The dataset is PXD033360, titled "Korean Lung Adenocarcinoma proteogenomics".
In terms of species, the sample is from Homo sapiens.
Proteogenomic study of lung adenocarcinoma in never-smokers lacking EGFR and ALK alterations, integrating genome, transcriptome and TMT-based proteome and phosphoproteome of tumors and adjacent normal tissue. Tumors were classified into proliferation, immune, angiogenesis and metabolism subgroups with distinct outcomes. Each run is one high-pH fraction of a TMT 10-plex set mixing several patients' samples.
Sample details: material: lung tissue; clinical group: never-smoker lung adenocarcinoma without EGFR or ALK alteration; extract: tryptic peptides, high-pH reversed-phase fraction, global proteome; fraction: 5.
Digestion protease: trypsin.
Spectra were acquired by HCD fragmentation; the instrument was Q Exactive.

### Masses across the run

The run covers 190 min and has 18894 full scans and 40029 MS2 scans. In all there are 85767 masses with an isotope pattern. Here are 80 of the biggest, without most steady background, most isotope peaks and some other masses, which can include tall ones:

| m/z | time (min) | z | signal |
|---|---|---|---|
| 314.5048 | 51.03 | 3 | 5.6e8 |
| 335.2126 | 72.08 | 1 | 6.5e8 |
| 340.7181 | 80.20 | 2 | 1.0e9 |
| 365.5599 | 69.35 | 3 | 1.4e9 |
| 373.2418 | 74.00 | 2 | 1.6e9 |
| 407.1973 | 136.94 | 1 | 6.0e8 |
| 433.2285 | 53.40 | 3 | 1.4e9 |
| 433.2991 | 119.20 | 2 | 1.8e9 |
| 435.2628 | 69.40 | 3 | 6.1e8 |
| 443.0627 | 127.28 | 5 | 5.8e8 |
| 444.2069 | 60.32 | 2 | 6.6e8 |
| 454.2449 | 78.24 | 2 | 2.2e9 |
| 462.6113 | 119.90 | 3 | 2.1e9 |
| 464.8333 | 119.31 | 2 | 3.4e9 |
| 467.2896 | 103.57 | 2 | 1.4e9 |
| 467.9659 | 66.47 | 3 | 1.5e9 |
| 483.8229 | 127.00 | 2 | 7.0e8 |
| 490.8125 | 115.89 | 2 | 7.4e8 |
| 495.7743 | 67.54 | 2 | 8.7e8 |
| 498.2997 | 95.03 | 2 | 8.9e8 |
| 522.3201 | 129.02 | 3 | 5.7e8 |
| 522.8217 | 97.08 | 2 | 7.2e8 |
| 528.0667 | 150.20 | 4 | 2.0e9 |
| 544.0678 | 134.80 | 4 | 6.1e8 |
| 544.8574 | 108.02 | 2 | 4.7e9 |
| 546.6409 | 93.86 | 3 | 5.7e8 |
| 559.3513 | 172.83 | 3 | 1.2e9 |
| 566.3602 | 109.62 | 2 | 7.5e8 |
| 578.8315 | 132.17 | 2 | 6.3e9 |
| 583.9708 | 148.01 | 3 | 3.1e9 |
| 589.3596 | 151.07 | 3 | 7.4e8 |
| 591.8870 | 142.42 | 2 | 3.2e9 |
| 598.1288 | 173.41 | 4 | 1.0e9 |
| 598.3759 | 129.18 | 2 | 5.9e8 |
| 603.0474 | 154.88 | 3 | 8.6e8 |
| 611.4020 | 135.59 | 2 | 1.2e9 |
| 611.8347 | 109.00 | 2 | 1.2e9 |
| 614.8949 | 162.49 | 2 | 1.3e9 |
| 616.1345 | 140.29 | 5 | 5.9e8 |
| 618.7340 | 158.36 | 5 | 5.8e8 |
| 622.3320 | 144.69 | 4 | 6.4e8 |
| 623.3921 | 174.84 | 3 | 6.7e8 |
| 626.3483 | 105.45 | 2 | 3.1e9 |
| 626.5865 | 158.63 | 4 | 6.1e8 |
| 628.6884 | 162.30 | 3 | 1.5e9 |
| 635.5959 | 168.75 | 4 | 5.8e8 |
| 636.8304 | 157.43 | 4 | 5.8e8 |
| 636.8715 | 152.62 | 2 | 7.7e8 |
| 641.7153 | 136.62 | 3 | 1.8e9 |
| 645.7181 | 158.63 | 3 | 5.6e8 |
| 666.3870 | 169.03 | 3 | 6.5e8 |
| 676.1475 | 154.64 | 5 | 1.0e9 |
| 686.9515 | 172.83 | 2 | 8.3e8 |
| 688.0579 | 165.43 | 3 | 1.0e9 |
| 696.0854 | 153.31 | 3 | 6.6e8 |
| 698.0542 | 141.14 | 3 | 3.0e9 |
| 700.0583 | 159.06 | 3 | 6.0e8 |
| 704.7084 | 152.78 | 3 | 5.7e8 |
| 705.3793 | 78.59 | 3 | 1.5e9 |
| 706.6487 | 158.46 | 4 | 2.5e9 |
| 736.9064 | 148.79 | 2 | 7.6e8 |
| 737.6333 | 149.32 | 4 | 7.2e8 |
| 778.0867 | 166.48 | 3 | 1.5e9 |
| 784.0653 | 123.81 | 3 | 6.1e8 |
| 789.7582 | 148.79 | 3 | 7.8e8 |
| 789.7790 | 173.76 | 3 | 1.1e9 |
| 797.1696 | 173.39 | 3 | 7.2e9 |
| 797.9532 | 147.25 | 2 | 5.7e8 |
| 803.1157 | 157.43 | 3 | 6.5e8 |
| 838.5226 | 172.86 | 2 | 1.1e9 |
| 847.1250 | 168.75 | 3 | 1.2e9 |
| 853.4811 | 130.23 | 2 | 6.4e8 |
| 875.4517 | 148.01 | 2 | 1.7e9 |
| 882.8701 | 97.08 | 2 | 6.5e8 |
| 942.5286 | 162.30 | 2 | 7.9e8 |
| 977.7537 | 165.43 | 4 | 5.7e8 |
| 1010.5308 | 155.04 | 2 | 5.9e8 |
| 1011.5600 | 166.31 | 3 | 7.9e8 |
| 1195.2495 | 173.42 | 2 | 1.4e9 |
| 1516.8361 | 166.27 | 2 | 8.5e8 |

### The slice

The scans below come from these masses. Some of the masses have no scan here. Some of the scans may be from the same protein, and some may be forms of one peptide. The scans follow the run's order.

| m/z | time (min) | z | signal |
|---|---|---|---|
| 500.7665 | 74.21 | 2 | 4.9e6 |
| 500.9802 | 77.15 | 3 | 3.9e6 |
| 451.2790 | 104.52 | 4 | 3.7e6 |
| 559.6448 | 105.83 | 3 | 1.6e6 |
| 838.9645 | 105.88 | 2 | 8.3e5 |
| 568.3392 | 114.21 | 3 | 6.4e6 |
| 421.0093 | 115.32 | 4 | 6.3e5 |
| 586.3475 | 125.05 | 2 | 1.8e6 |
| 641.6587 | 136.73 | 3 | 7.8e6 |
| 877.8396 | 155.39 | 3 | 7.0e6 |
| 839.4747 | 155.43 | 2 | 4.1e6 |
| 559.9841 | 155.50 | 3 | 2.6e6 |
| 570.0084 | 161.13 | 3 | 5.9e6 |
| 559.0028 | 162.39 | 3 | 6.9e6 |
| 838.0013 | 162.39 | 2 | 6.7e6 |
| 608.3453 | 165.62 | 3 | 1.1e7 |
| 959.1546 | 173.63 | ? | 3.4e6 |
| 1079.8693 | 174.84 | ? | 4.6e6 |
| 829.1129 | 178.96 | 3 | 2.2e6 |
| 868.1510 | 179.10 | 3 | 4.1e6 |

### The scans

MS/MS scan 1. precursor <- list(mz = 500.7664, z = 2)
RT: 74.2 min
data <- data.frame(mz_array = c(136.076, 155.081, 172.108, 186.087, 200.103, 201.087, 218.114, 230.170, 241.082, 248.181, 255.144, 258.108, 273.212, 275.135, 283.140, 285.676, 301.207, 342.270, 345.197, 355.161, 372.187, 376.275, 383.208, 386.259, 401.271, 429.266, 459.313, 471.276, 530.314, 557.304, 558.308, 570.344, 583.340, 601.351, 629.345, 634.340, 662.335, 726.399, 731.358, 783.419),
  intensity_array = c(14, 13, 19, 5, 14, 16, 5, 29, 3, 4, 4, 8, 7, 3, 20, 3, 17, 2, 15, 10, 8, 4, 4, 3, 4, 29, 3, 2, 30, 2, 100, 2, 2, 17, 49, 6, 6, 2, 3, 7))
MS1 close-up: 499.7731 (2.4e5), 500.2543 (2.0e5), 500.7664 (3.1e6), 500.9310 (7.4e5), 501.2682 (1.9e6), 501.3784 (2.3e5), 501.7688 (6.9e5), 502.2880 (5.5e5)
Ion assignments:
218.114  y2 +QA
275.135  y3 +G
372.187  y4 +P
301.207  b1 +(tmt)-A
429.266  b2 +Q
558.308  b3 +E
629.345  b4 +A
726.399  b5 +P
783.419  b6 +G
200.103  y2-18
201.087  y2-17
258.108  y3-17
355.161  y4-17
273.212  a1
401.271  a2
530.314  a3
601.351  a4
155.081  internal-PG
186.087  internal-GQ
283.140  internal-PGQ
230.170  intact tag
ID: (tmt)-AQEAPGQA
Reliability: very high, 99%
Source protein: Na(+)/H(+) exchange regulatory cofactor NHE-RF1 (NHERF1, O14745)

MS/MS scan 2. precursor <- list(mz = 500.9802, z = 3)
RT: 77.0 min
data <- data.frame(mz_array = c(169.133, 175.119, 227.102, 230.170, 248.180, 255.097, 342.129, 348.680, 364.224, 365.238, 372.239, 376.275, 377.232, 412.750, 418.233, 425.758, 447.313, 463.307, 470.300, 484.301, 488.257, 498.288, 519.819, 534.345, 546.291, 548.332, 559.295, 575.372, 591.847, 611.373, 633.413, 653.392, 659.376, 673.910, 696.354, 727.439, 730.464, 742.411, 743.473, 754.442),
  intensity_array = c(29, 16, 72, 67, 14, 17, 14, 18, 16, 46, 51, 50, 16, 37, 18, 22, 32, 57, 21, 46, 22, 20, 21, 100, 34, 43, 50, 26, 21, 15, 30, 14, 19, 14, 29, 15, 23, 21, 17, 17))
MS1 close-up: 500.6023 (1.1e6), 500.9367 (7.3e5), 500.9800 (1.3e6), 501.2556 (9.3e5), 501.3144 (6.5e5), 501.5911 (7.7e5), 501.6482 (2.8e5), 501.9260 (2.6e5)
Ion assignments:
376.275  y1 +K(tmt)
463.307  y2 +S
534.345  y3 +A
633.413  y4 +V
730.464  y5 +P
484.301  b7^2
519.819  b8^2 +A
653.392  b4-17
754.442  b5-17
377.232  b5-18^2
425.758  b6-18^2
230.170  intact tag
ID: (tmt)-RVQGTPVASK(tmt)
Reliability: very high, 99%
Source protein: Dimethyladenosine transferase (DIMT1, Q9UNQ2)

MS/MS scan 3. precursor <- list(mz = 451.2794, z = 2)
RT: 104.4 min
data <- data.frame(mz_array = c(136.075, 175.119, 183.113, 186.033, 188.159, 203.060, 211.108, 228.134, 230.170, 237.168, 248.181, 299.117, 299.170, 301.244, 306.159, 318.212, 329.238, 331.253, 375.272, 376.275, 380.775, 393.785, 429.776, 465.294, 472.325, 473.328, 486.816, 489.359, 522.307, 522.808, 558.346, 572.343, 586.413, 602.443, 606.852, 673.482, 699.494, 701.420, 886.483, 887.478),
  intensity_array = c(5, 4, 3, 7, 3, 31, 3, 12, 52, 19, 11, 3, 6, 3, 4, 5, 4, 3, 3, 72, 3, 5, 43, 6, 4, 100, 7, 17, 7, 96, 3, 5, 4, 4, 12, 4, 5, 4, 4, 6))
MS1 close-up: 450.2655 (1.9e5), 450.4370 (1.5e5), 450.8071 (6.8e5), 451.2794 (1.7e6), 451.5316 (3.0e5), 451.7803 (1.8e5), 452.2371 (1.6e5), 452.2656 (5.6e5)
Ion assignments: none made
ID: no confident match

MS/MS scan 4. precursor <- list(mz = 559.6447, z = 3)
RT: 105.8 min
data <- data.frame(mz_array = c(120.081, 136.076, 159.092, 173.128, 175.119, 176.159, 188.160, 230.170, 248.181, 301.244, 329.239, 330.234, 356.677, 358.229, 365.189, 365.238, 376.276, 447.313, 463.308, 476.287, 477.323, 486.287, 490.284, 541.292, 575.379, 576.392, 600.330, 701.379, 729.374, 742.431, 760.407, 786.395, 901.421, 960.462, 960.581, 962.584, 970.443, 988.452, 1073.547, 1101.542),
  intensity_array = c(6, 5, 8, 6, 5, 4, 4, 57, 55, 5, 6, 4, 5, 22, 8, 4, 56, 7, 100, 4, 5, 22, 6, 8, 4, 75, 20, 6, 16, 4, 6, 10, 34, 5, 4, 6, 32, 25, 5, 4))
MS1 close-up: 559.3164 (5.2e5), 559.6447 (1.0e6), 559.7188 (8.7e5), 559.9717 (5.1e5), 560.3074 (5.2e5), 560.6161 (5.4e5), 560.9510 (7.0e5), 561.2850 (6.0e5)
Ion assignments:
376.276  y1 +K(tmt)
463.308  y2 +S
576.392  y3 +I
358.229  b1 +(tmt)-Q
486.287  b2 +Q
600.330  b3 +N
729.374  b4 +E
786.395  b5 +G
901.421  b6 +D
988.452  b7 +S
1101.542  b8 +I
970.443  b7-18
330.234  a1
701.379  a4
960.462  a7
1073.547  a8
230.170  intact tag
ID: (tmt)-QQNEGDSIISK(tmt)
Reliability: very high, 99%
Source protein: Thyroid receptor-interacting protein 11 (TRIP11, Q15643)

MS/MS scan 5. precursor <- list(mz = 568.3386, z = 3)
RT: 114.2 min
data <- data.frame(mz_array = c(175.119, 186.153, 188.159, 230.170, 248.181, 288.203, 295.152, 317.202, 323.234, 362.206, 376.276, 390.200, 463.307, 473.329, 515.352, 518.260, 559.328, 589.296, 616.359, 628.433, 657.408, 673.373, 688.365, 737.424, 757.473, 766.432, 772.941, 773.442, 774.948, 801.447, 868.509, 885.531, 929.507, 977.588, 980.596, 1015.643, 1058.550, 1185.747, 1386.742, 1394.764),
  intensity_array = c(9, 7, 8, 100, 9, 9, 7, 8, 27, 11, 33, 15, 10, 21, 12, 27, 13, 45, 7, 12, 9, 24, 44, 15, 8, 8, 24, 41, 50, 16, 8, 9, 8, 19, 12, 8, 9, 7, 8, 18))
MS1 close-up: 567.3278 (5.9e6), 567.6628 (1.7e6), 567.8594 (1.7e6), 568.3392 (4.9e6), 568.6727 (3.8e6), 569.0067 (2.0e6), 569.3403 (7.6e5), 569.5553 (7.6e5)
Ion assignments:
376.276  y1 +K(tmt)
323.234  y3^2 +LR
1015.643  y6 +IQE
1185.747  y8 +AV
657.408  y9^2 +Q
390.200  b1 +(tmt)-C(cam)
518.260  b2 +Q
589.296  b3 +A
688.365  b4 +V
801.447  b5 +I
929.507  b6 +Q
1058.550  b7 +E
515.352  y2-17
628.433  y3-17
757.473  y4-17
885.531  y5-17
362.206  a1
230.170  intact tag
ID: (tmt)-C(cam)QAVIQELRK(tmt)
Reliability: very high, 99%
Source protein: Cx9C motif-containing protein 4 (CMC4, P56277)

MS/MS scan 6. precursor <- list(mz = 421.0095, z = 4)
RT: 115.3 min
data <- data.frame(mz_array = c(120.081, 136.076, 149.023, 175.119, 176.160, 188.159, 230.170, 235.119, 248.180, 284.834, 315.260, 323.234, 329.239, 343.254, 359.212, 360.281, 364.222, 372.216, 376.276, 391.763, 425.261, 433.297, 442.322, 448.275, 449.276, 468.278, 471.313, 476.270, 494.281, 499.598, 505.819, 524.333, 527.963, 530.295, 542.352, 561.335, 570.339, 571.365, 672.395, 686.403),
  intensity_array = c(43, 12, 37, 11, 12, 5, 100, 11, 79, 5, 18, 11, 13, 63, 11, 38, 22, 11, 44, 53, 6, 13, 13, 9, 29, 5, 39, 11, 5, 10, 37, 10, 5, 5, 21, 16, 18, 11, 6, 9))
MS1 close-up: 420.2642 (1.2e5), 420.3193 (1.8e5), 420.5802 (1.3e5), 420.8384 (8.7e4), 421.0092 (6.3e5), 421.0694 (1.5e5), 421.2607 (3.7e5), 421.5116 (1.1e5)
Ion assignments:
376.276  y1 +K(tmt)
323.234  y3^2 +LR
391.763  y4^2 +H
449.276  y5^2 +D
505.819  y6^2 +L
570.339  y7^2 +E
343.254  b1 +(tmt)-L
471.313  b2 +Q
542.352  b3 +A
561.335  y7-18^2
315.260  a1
230.170  intact tag
ID: (tmt)-LQAELDHLRK(tmt)
Reliability: very high, 99%
Source protein: Genetic suppressor element 1 (GSE1, Q14687)

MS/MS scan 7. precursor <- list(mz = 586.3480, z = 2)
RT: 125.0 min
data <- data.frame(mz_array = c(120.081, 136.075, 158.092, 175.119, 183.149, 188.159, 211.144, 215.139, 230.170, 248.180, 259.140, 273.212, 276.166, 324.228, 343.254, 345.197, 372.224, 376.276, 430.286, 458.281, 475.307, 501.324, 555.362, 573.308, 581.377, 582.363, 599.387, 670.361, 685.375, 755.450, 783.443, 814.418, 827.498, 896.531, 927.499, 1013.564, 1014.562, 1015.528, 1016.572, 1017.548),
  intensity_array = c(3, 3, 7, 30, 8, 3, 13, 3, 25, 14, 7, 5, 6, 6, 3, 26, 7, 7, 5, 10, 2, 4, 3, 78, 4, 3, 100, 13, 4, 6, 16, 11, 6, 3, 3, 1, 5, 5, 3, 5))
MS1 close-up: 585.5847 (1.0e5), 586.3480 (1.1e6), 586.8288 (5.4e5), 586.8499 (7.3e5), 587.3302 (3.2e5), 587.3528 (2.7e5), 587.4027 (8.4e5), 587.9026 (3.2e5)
Ion assignments:
175.119  y1 +R
276.166  y2 +T
599.387  y5 +PII
827.498  y7 +ID
345.197  b1 +(tmt)-D
458.281  b2 +I
573.308  b3 +D
670.361  b4 +P
783.443  b5 +I
896.531  b6 +I
158.092  y1-17
259.140  y2-17
372.224  y3-17
581.377  y5-18
582.363  y5-17
430.286  a2
755.450  a5
183.149  internal-PI-28
211.144  internal-PI
215.139  internal-IT
324.228  internal-PII
230.170  intact tag
ID: (tmt)-DIDPIITR
Reliability: very high, 99%
Source protein: Integrator complex subunit 2 (INTS2, Q9H0H0)

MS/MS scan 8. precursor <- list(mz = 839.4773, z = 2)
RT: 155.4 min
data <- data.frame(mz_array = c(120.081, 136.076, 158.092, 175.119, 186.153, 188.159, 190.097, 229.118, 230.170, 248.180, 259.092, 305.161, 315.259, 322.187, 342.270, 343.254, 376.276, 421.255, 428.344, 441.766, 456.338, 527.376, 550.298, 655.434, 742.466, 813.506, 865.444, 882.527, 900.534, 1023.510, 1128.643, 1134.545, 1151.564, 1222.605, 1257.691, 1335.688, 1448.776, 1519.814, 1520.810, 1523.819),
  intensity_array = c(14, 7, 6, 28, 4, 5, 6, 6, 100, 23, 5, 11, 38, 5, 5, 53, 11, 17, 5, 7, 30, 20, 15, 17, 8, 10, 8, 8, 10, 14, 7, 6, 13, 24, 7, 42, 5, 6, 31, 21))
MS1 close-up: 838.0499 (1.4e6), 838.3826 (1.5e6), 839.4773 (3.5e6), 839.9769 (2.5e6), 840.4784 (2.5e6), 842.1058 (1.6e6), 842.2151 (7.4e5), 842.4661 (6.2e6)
Ion assignments:
175.119  y1 +R
322.187  y2 +F
421.255  y3 +V
550.298  y4 +E
865.444  y7 +SVE
1023.510  y9 +SA
1151.564  y10 +Q
1222.605  y11 +A
1335.688  y12 +L
343.254  b1 +(tmt)-I
456.338  b2 +L
527.376  b3 +A
655.434  b4 +Q
742.466  b5 +S
813.506  b6 +A
900.534  b7 +S
1128.643  b9 +VE
1257.691  b10 +E
158.092  y1-17
305.161  y2-17
1134.545  y10-17
882.527  b7-18
315.259  a1
428.344  a2
229.118  internal-VE
259.092  internal-EE
120.081  imm F
230.170  intact tag
ID: (tmt)-ILAQSASVEEVFR
Reliability: high, 90%
Source protein: Thyroid receptor-interacting protein 11 (TRIP11, Q15643)

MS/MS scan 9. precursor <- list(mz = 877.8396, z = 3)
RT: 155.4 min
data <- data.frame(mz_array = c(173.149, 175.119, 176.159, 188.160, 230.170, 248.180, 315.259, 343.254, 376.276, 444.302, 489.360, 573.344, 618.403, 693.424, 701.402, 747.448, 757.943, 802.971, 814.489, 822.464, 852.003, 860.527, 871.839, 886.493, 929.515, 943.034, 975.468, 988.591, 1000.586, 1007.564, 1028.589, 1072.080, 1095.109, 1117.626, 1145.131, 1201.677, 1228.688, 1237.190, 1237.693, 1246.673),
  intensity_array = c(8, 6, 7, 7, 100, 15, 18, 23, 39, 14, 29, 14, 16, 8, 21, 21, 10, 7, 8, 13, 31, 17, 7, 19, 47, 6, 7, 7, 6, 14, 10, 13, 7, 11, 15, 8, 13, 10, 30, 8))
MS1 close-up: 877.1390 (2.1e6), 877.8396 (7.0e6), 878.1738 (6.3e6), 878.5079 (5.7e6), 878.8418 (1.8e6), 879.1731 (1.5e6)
Ion assignments:
376.276  y1 +K(tmt)
489.360  y2 +L
618.403  y3 +E
747.448  y4 +E
860.527  y5 +I
988.591  y6 +Q
1117.626  y7 +E
1246.673  y8 +E
852.003  y10^2 +VK(tmt)
1145.131  y15^2
343.254  b1 +(tmt)-L
444.302  b2 +T
573.344  b3 +E
701.402  b4 +Q
814.489  b5 +L
929.515  b6 +D
1028.589  b7 +V
693.424  b8^2 +K(tmt)
757.943  b9^2 +E
822.464  b10^2 +E
886.493  b11^2 +Q
943.034  b12^2 +I
1007.564  b13^2 +E
1072.080  b14^2 +E
315.259  a1
1000.586  a7
871.839  precursor-18^3
230.170  intact tag
ID: (tmt)-LTEQLDVK(tmt)EEQIEELK(tmt)
Reliability: very high, 99%
Source protein: Thyroid receptor-interacting protein 11 (TRIP11, Q15643)

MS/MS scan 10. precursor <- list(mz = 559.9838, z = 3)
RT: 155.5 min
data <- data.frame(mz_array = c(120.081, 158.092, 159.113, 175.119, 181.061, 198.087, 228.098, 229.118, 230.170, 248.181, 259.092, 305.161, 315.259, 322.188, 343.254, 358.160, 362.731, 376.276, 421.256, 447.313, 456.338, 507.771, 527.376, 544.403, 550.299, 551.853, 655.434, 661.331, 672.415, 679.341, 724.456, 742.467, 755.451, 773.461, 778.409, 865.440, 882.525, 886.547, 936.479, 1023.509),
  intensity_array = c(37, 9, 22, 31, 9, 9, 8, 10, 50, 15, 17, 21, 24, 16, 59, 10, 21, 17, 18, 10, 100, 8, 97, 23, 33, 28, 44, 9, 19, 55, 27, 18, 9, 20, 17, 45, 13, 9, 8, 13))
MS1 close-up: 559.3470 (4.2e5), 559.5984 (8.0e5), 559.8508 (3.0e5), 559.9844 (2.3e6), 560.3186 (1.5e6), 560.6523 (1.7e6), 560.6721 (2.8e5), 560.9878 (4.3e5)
Same neutral mass as scan 8, at another charge and at about the same time. Recurring here: scan 8's b4, b5, y1, y2, y3, y4, y7 and y9.
Ion assignments:
175.119  y1 +R
322.188  y2 +F
421.256  y3 +V
550.299  y4 +E
679.341  y5 +E
778.409  y6 +V
865.440  y7 +S
936.479  y8 +A
1023.509  y9 +S
343.254  b1 +(tmt)-I
456.338  b2 +L
527.376  b3 +A
655.434  b4 +Q
742.467  b5 +S
158.092  y1-17
305.161  y2-17
661.331  y5-18
724.456  b5-18
882.525  b7-18
315.259  a1
229.118  internal-VE
259.092  internal-EE
358.160  internal-VEE
120.081  imm F
230.170  intact tag
ID: (tmt)-ILAQSASVEEVFR
Reliability: very high, 99%
Source protein: Thyroid receptor-interacting protein 11 (TRIP11, Q15643)

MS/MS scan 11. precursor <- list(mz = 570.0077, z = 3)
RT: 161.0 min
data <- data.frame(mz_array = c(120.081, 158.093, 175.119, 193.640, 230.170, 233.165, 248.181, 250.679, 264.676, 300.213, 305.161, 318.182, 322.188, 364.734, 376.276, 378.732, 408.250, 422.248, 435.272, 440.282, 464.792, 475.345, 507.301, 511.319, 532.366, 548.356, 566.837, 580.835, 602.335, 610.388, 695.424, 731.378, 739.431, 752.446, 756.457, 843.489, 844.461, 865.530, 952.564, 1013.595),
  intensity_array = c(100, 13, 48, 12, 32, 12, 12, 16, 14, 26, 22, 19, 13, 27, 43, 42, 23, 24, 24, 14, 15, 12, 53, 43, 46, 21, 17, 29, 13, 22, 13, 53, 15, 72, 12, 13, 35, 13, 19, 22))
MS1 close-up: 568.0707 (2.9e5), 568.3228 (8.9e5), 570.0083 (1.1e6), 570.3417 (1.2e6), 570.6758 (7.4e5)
Ion assignments:
175.119  y1 +R
322.188  y2 +F
435.272  y3 +L
548.356  y4 +I
695.424  y5 +F
752.446  y6 +G
865.530  y7 +L
952.564  y8 +S
193.640  b1^2 +(tmt)-R
264.676  b3^2 +AA
756.457  b5 +VE
378.732  b5^2
843.489  b6 +S
422.248  b6^2
1013.595  b8 +LG
507.301  b8^2
580.835  b9^2 +F
158.093  y1-17
305.161  y2-17
440.282  b2-17
511.319  b3-17
610.388  b4-17
739.431  b5-17
318.182  internal-LGF
120.081  imm F
230.170  intact tag
ID: (tmt)-RAAVESLGFILFR
Reliability: very high, 99%
Source protein: 26S proteasome non-ATPase regulatory subunit 1 (PSMD1, Q99460)

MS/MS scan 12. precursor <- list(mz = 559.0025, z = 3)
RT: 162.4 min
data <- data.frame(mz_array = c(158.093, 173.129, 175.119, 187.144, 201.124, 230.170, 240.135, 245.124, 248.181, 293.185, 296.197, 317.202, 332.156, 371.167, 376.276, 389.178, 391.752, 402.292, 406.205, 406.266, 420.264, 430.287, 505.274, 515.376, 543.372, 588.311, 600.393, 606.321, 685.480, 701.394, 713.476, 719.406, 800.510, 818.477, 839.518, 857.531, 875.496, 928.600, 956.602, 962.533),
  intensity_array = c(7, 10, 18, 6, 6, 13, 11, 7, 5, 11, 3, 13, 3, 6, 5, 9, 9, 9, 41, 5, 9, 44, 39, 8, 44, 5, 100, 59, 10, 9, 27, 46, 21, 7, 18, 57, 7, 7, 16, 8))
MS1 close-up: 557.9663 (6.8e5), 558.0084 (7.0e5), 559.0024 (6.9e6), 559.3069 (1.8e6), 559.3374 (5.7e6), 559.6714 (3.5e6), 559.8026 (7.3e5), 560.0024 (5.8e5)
Ion assignments:
175.119  y1 +R
406.205  y4 +GSS
505.274  y5 +V
606.321  y6 +T
719.406  y7 +L
818.477  y8 +V
875.496  y9 +G
962.533  y10 +S
317.202  b1 +(tmt)-S
430.287  b2 +L
543.372  b3 +I
600.393  b4 +G
713.476  b5 +L
800.510  b6 +S
857.531  b7 +G
956.602  b8 +V
158.093  y1-17
245.124  y2-17
332.156  y3-17
389.178  y4-17
588.311  y6-18
701.394  y7-18
839.518  b7-18
402.292  a2
515.376  a3
685.480  a5
928.600  a8
173.129  internal-LS-28
201.124  internal-LS
230.170  intact tag
ID: (tmt)-SLIGLSGVLTVGSSR
Reliability: very high, 99%
Source protein: Stabilin-1 (STAB1, Q9NY15)

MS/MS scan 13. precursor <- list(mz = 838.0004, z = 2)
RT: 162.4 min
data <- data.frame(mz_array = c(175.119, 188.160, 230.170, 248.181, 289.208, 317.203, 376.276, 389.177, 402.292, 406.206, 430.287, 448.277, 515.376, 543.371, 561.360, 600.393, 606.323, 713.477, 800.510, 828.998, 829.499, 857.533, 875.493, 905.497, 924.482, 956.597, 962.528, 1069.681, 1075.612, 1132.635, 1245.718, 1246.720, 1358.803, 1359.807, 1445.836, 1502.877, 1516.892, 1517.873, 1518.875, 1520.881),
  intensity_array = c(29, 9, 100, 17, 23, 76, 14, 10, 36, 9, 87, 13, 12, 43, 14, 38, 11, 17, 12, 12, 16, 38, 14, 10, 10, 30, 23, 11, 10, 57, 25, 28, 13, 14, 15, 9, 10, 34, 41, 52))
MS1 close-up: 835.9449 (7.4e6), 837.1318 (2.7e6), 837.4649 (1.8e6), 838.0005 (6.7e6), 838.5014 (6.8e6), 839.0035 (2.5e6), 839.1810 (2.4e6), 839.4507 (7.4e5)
The same neutral mass as scan 12, at another charge and at about the same time. Recurring here: scan 12's b6, b7, b8, y1, y4, y6, y9 and y10.
Ion assignments:
175.119  y1 +R
406.206  y4 +GSS
606.323  y6 +TV
875.493  y9 +GVL
962.528  y10 +S
1075.612  y11 +L
1132.635  y12 +G
1245.718  y13 +I
1358.803  y14 +L
317.203  b1 +(tmt)-S
430.287  b2 +L
543.371  b3 +I
600.393  b4 +G
713.477  b5 +L
800.510  b6 +S
857.533  b7 +G
956.597  b8 +V
1069.681  b9 +L
389.177  y4-17
289.208  a1
402.292  a2
515.376  a3
828.998  precursor-18^2
230.170  intact tag
829.499  precursor-18^2 isotope
1246.720  y13 isotope
1359.807  y14 isotope
ID: (tmt)-SLIGLSGVLTVGSSR
Reliability: very high, 99%
Source protein: Stabilin-1 (STAB1, Q9NY15)

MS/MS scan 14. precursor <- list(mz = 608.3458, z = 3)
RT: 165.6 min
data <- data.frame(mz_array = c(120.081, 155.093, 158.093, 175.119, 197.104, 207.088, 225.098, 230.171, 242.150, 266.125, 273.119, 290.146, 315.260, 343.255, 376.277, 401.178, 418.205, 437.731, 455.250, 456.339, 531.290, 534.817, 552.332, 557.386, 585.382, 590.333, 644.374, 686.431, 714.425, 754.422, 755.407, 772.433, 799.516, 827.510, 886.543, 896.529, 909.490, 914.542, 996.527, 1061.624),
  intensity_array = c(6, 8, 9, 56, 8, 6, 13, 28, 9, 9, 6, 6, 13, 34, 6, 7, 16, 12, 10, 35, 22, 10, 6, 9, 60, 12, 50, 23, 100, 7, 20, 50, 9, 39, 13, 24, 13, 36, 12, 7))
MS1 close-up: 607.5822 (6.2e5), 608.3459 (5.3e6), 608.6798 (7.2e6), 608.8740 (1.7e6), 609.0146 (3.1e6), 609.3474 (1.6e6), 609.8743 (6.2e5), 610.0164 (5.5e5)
Ion assignments:
175.119  y1 +R
290.146  y2 +D
418.205  y3 +Q
531.290  y4 +L
644.374  y5 +L
772.433  y6 +Q
909.490  y7 +H
455.250  y7^2
996.527  y8 +S
343.255  b1 +(tmt)-L
456.339  b2 +L
585.382  b3 +E
714.425  b4 +E
827.510  b5 +L
914.542  b6 +S
590.333  b8^2 +HQ
158.093  y1-17
273.119  y2-17
401.178  y3-17
754.422  y6-18
755.407  y6-17
896.529  b6-18
315.260  a1
557.386  a3
686.431  a4
799.516  a5
886.543  a6
197.104  internal-SH-28
207.088  internal-SH-18
225.098  internal-SH
242.150  internal-QL
266.125  internal-HQ
230.171  intact tag
ID: (tmt)-LLEELSHQLLQDR
Reliability: very high, 99%
Source protein: Inhibitor of nuclear factor kappa-B kinase subunit epsilon (IKBKE, Q14164)

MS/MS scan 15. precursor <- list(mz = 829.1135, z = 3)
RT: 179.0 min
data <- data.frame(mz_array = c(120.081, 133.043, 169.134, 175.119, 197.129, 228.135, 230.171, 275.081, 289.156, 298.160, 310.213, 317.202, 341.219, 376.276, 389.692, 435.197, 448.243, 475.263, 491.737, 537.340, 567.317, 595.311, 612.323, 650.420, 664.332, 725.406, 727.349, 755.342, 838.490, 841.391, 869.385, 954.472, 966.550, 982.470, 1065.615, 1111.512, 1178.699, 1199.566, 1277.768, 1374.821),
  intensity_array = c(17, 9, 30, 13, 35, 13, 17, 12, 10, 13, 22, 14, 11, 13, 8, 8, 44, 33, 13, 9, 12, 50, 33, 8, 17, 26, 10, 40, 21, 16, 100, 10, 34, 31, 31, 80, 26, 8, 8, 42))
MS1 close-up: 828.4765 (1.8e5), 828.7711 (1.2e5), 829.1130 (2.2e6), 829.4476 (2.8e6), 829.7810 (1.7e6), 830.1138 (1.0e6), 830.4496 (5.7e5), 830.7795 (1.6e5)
Ion assignments:
175.119  y1 +R
475.263  y4 +SVN
612.323  y5 +H
725.406  y6 +I
838.490  y7 +L
966.550  y8 +Q
1065.615  y9 +V
1178.699  y10 +L
1277.768  y11 +V
1374.821  y12 +P
317.202  b1 +(tmt)-S
448.243  b2 +M
595.311  b3 +F
755.342  b4 +C(cam)
869.385  b5 +N
982.470  b6 +L
1111.512  b7 +E
567.317  a3
727.349  a4
841.391  a5
954.472  a6
169.134  internal-PV-28
197.129  internal-PV
228.135  internal-NL
275.081  internal-C(cam)N
310.213  internal-PVL
341.219  internal-LVQ
537.340  internal-PVLVQ
650.420  internal-PVLVQL
120.081  imm F
133.043  imm C(cam)
230.171  intact tag
ID: (tmt)-SMFC(cam)NLEPVLVQLIHSVNR
Reliability: very high, 99%
Source protein: VPS35 endosomal protein-sorting factor-like (VPS35L, Q7Z3J2)

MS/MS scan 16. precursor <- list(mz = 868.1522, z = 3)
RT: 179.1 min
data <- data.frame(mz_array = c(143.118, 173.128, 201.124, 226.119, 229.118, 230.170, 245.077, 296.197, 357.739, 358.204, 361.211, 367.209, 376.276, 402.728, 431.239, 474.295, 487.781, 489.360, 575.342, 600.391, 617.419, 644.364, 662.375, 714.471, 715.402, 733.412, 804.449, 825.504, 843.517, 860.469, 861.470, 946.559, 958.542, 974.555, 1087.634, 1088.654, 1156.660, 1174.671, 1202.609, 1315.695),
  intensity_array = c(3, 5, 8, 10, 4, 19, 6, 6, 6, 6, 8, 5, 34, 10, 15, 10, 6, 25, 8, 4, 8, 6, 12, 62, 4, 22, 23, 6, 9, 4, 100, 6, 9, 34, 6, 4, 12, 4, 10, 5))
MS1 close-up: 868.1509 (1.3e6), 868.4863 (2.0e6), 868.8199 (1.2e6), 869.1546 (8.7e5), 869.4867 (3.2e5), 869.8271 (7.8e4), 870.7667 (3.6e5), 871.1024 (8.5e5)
Ion assignments:
376.276  y1 +K(tmt)
489.360  y2 +L
617.419  y3 +Q
714.471  y4 +P
357.739  y4^2
843.517  y5 +E
958.542  y6 +D
1202.609  y8 +DE
1315.695  y9 +L
361.211  b1 +(tmt)-M
474.295  b2 +I
575.342  b3 +T
662.375  b4 +S
733.412  b5 +A
804.449  b6 +A
861.470  b7 +G
974.555  b8 +I
1087.634  b9 +I
1174.671  b10 +S
600.391  y3-17
825.504  y5-18
644.364  b4-18
715.402  b5-18
1156.660  b10-18
946.559  a8
173.128  internal-IS-28
201.124  internal-IS
226.119  internal-PQ
229.118  internal-LD
245.077  internal-DE
230.170  intact tag
ID: (tmt)-MITSAAGIISLLDEDEPQLK(tmt)
Reliability: very high, 99%
Source protein: 26S proteasome non-ATPase regulatory subunit 1 (PSMD1, Q99460)

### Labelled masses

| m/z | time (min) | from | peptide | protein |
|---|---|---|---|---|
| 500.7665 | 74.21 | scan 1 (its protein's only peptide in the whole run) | (tmt)-AQEAPGQA | NHERF1 (rests on one peptide) |
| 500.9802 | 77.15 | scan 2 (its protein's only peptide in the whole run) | (tmt)-RVQGTPVASK(tmt) | DIMT1 (rests on one peptide) |
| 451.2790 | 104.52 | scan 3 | not assigned | - |
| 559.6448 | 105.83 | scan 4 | (tmt)-QQNEGDSIISK(tmt) | TRIP11 |
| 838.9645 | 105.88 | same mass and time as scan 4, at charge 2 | (tmt)-QQNEGDSIISK(tmt) | TRIP11 |
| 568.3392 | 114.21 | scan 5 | (tmt)-C(cam)QAVIQELRK(tmt) | CMC4 |
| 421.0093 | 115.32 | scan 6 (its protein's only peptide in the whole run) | (tmt)-LQAELDHLRK(tmt) | GSE1 (rests on one peptide) |
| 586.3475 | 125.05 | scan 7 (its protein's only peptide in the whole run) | (tmt)-DIDPIITR | INTS2 (rests on one peptide) |
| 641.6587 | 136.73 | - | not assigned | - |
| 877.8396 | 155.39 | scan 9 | (tmt)-LTEQLDVK(tmt)EEQIEELK(tmt) | TRIP11 |
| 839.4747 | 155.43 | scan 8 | (tmt)-ILAQSASVEEVFR | TRIP11 |
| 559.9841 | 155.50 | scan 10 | (tmt)-ILAQSASVEEVFR | TRIP11 |
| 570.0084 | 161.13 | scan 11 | (tmt)-RAAVESLGFILFR | PSMD1 |
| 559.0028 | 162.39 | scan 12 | (tmt)-SLIGLSGVLTVGSSR | STAB1 |
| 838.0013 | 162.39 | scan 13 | (tmt)-SLIGLSGVLTVGSSR | STAB1 |
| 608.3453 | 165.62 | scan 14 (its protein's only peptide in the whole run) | (tmt)-LLEELSHQLLQDR | IKBKE (rests on one peptide) |
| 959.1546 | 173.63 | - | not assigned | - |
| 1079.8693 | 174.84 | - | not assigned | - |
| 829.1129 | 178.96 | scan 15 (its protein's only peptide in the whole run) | (tmt)-SMFC(cam)NLEPVLVQLIHSVNR | VPS35L (rests on one peptide) |
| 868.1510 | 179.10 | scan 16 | (tmt)-MITSAAGIISLLDEDEPQLK(tmt) | PSMD1 |

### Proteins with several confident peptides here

- Scans 4, 8, 9 and 10: 3 peptides of Thyroid receptor-interacting protein 11 (TRIP11, Q15643). These scans cover residues 377-389, 521-531 and 1736-1751 of its 1979 residues.
- Scans 11 and 16: 2 peptides of 26S proteasome non-ATPase regulatory subunit 1 (PSMD1, Q99460). These scans cover residues 1-20 and 616-628 of its 953 residues.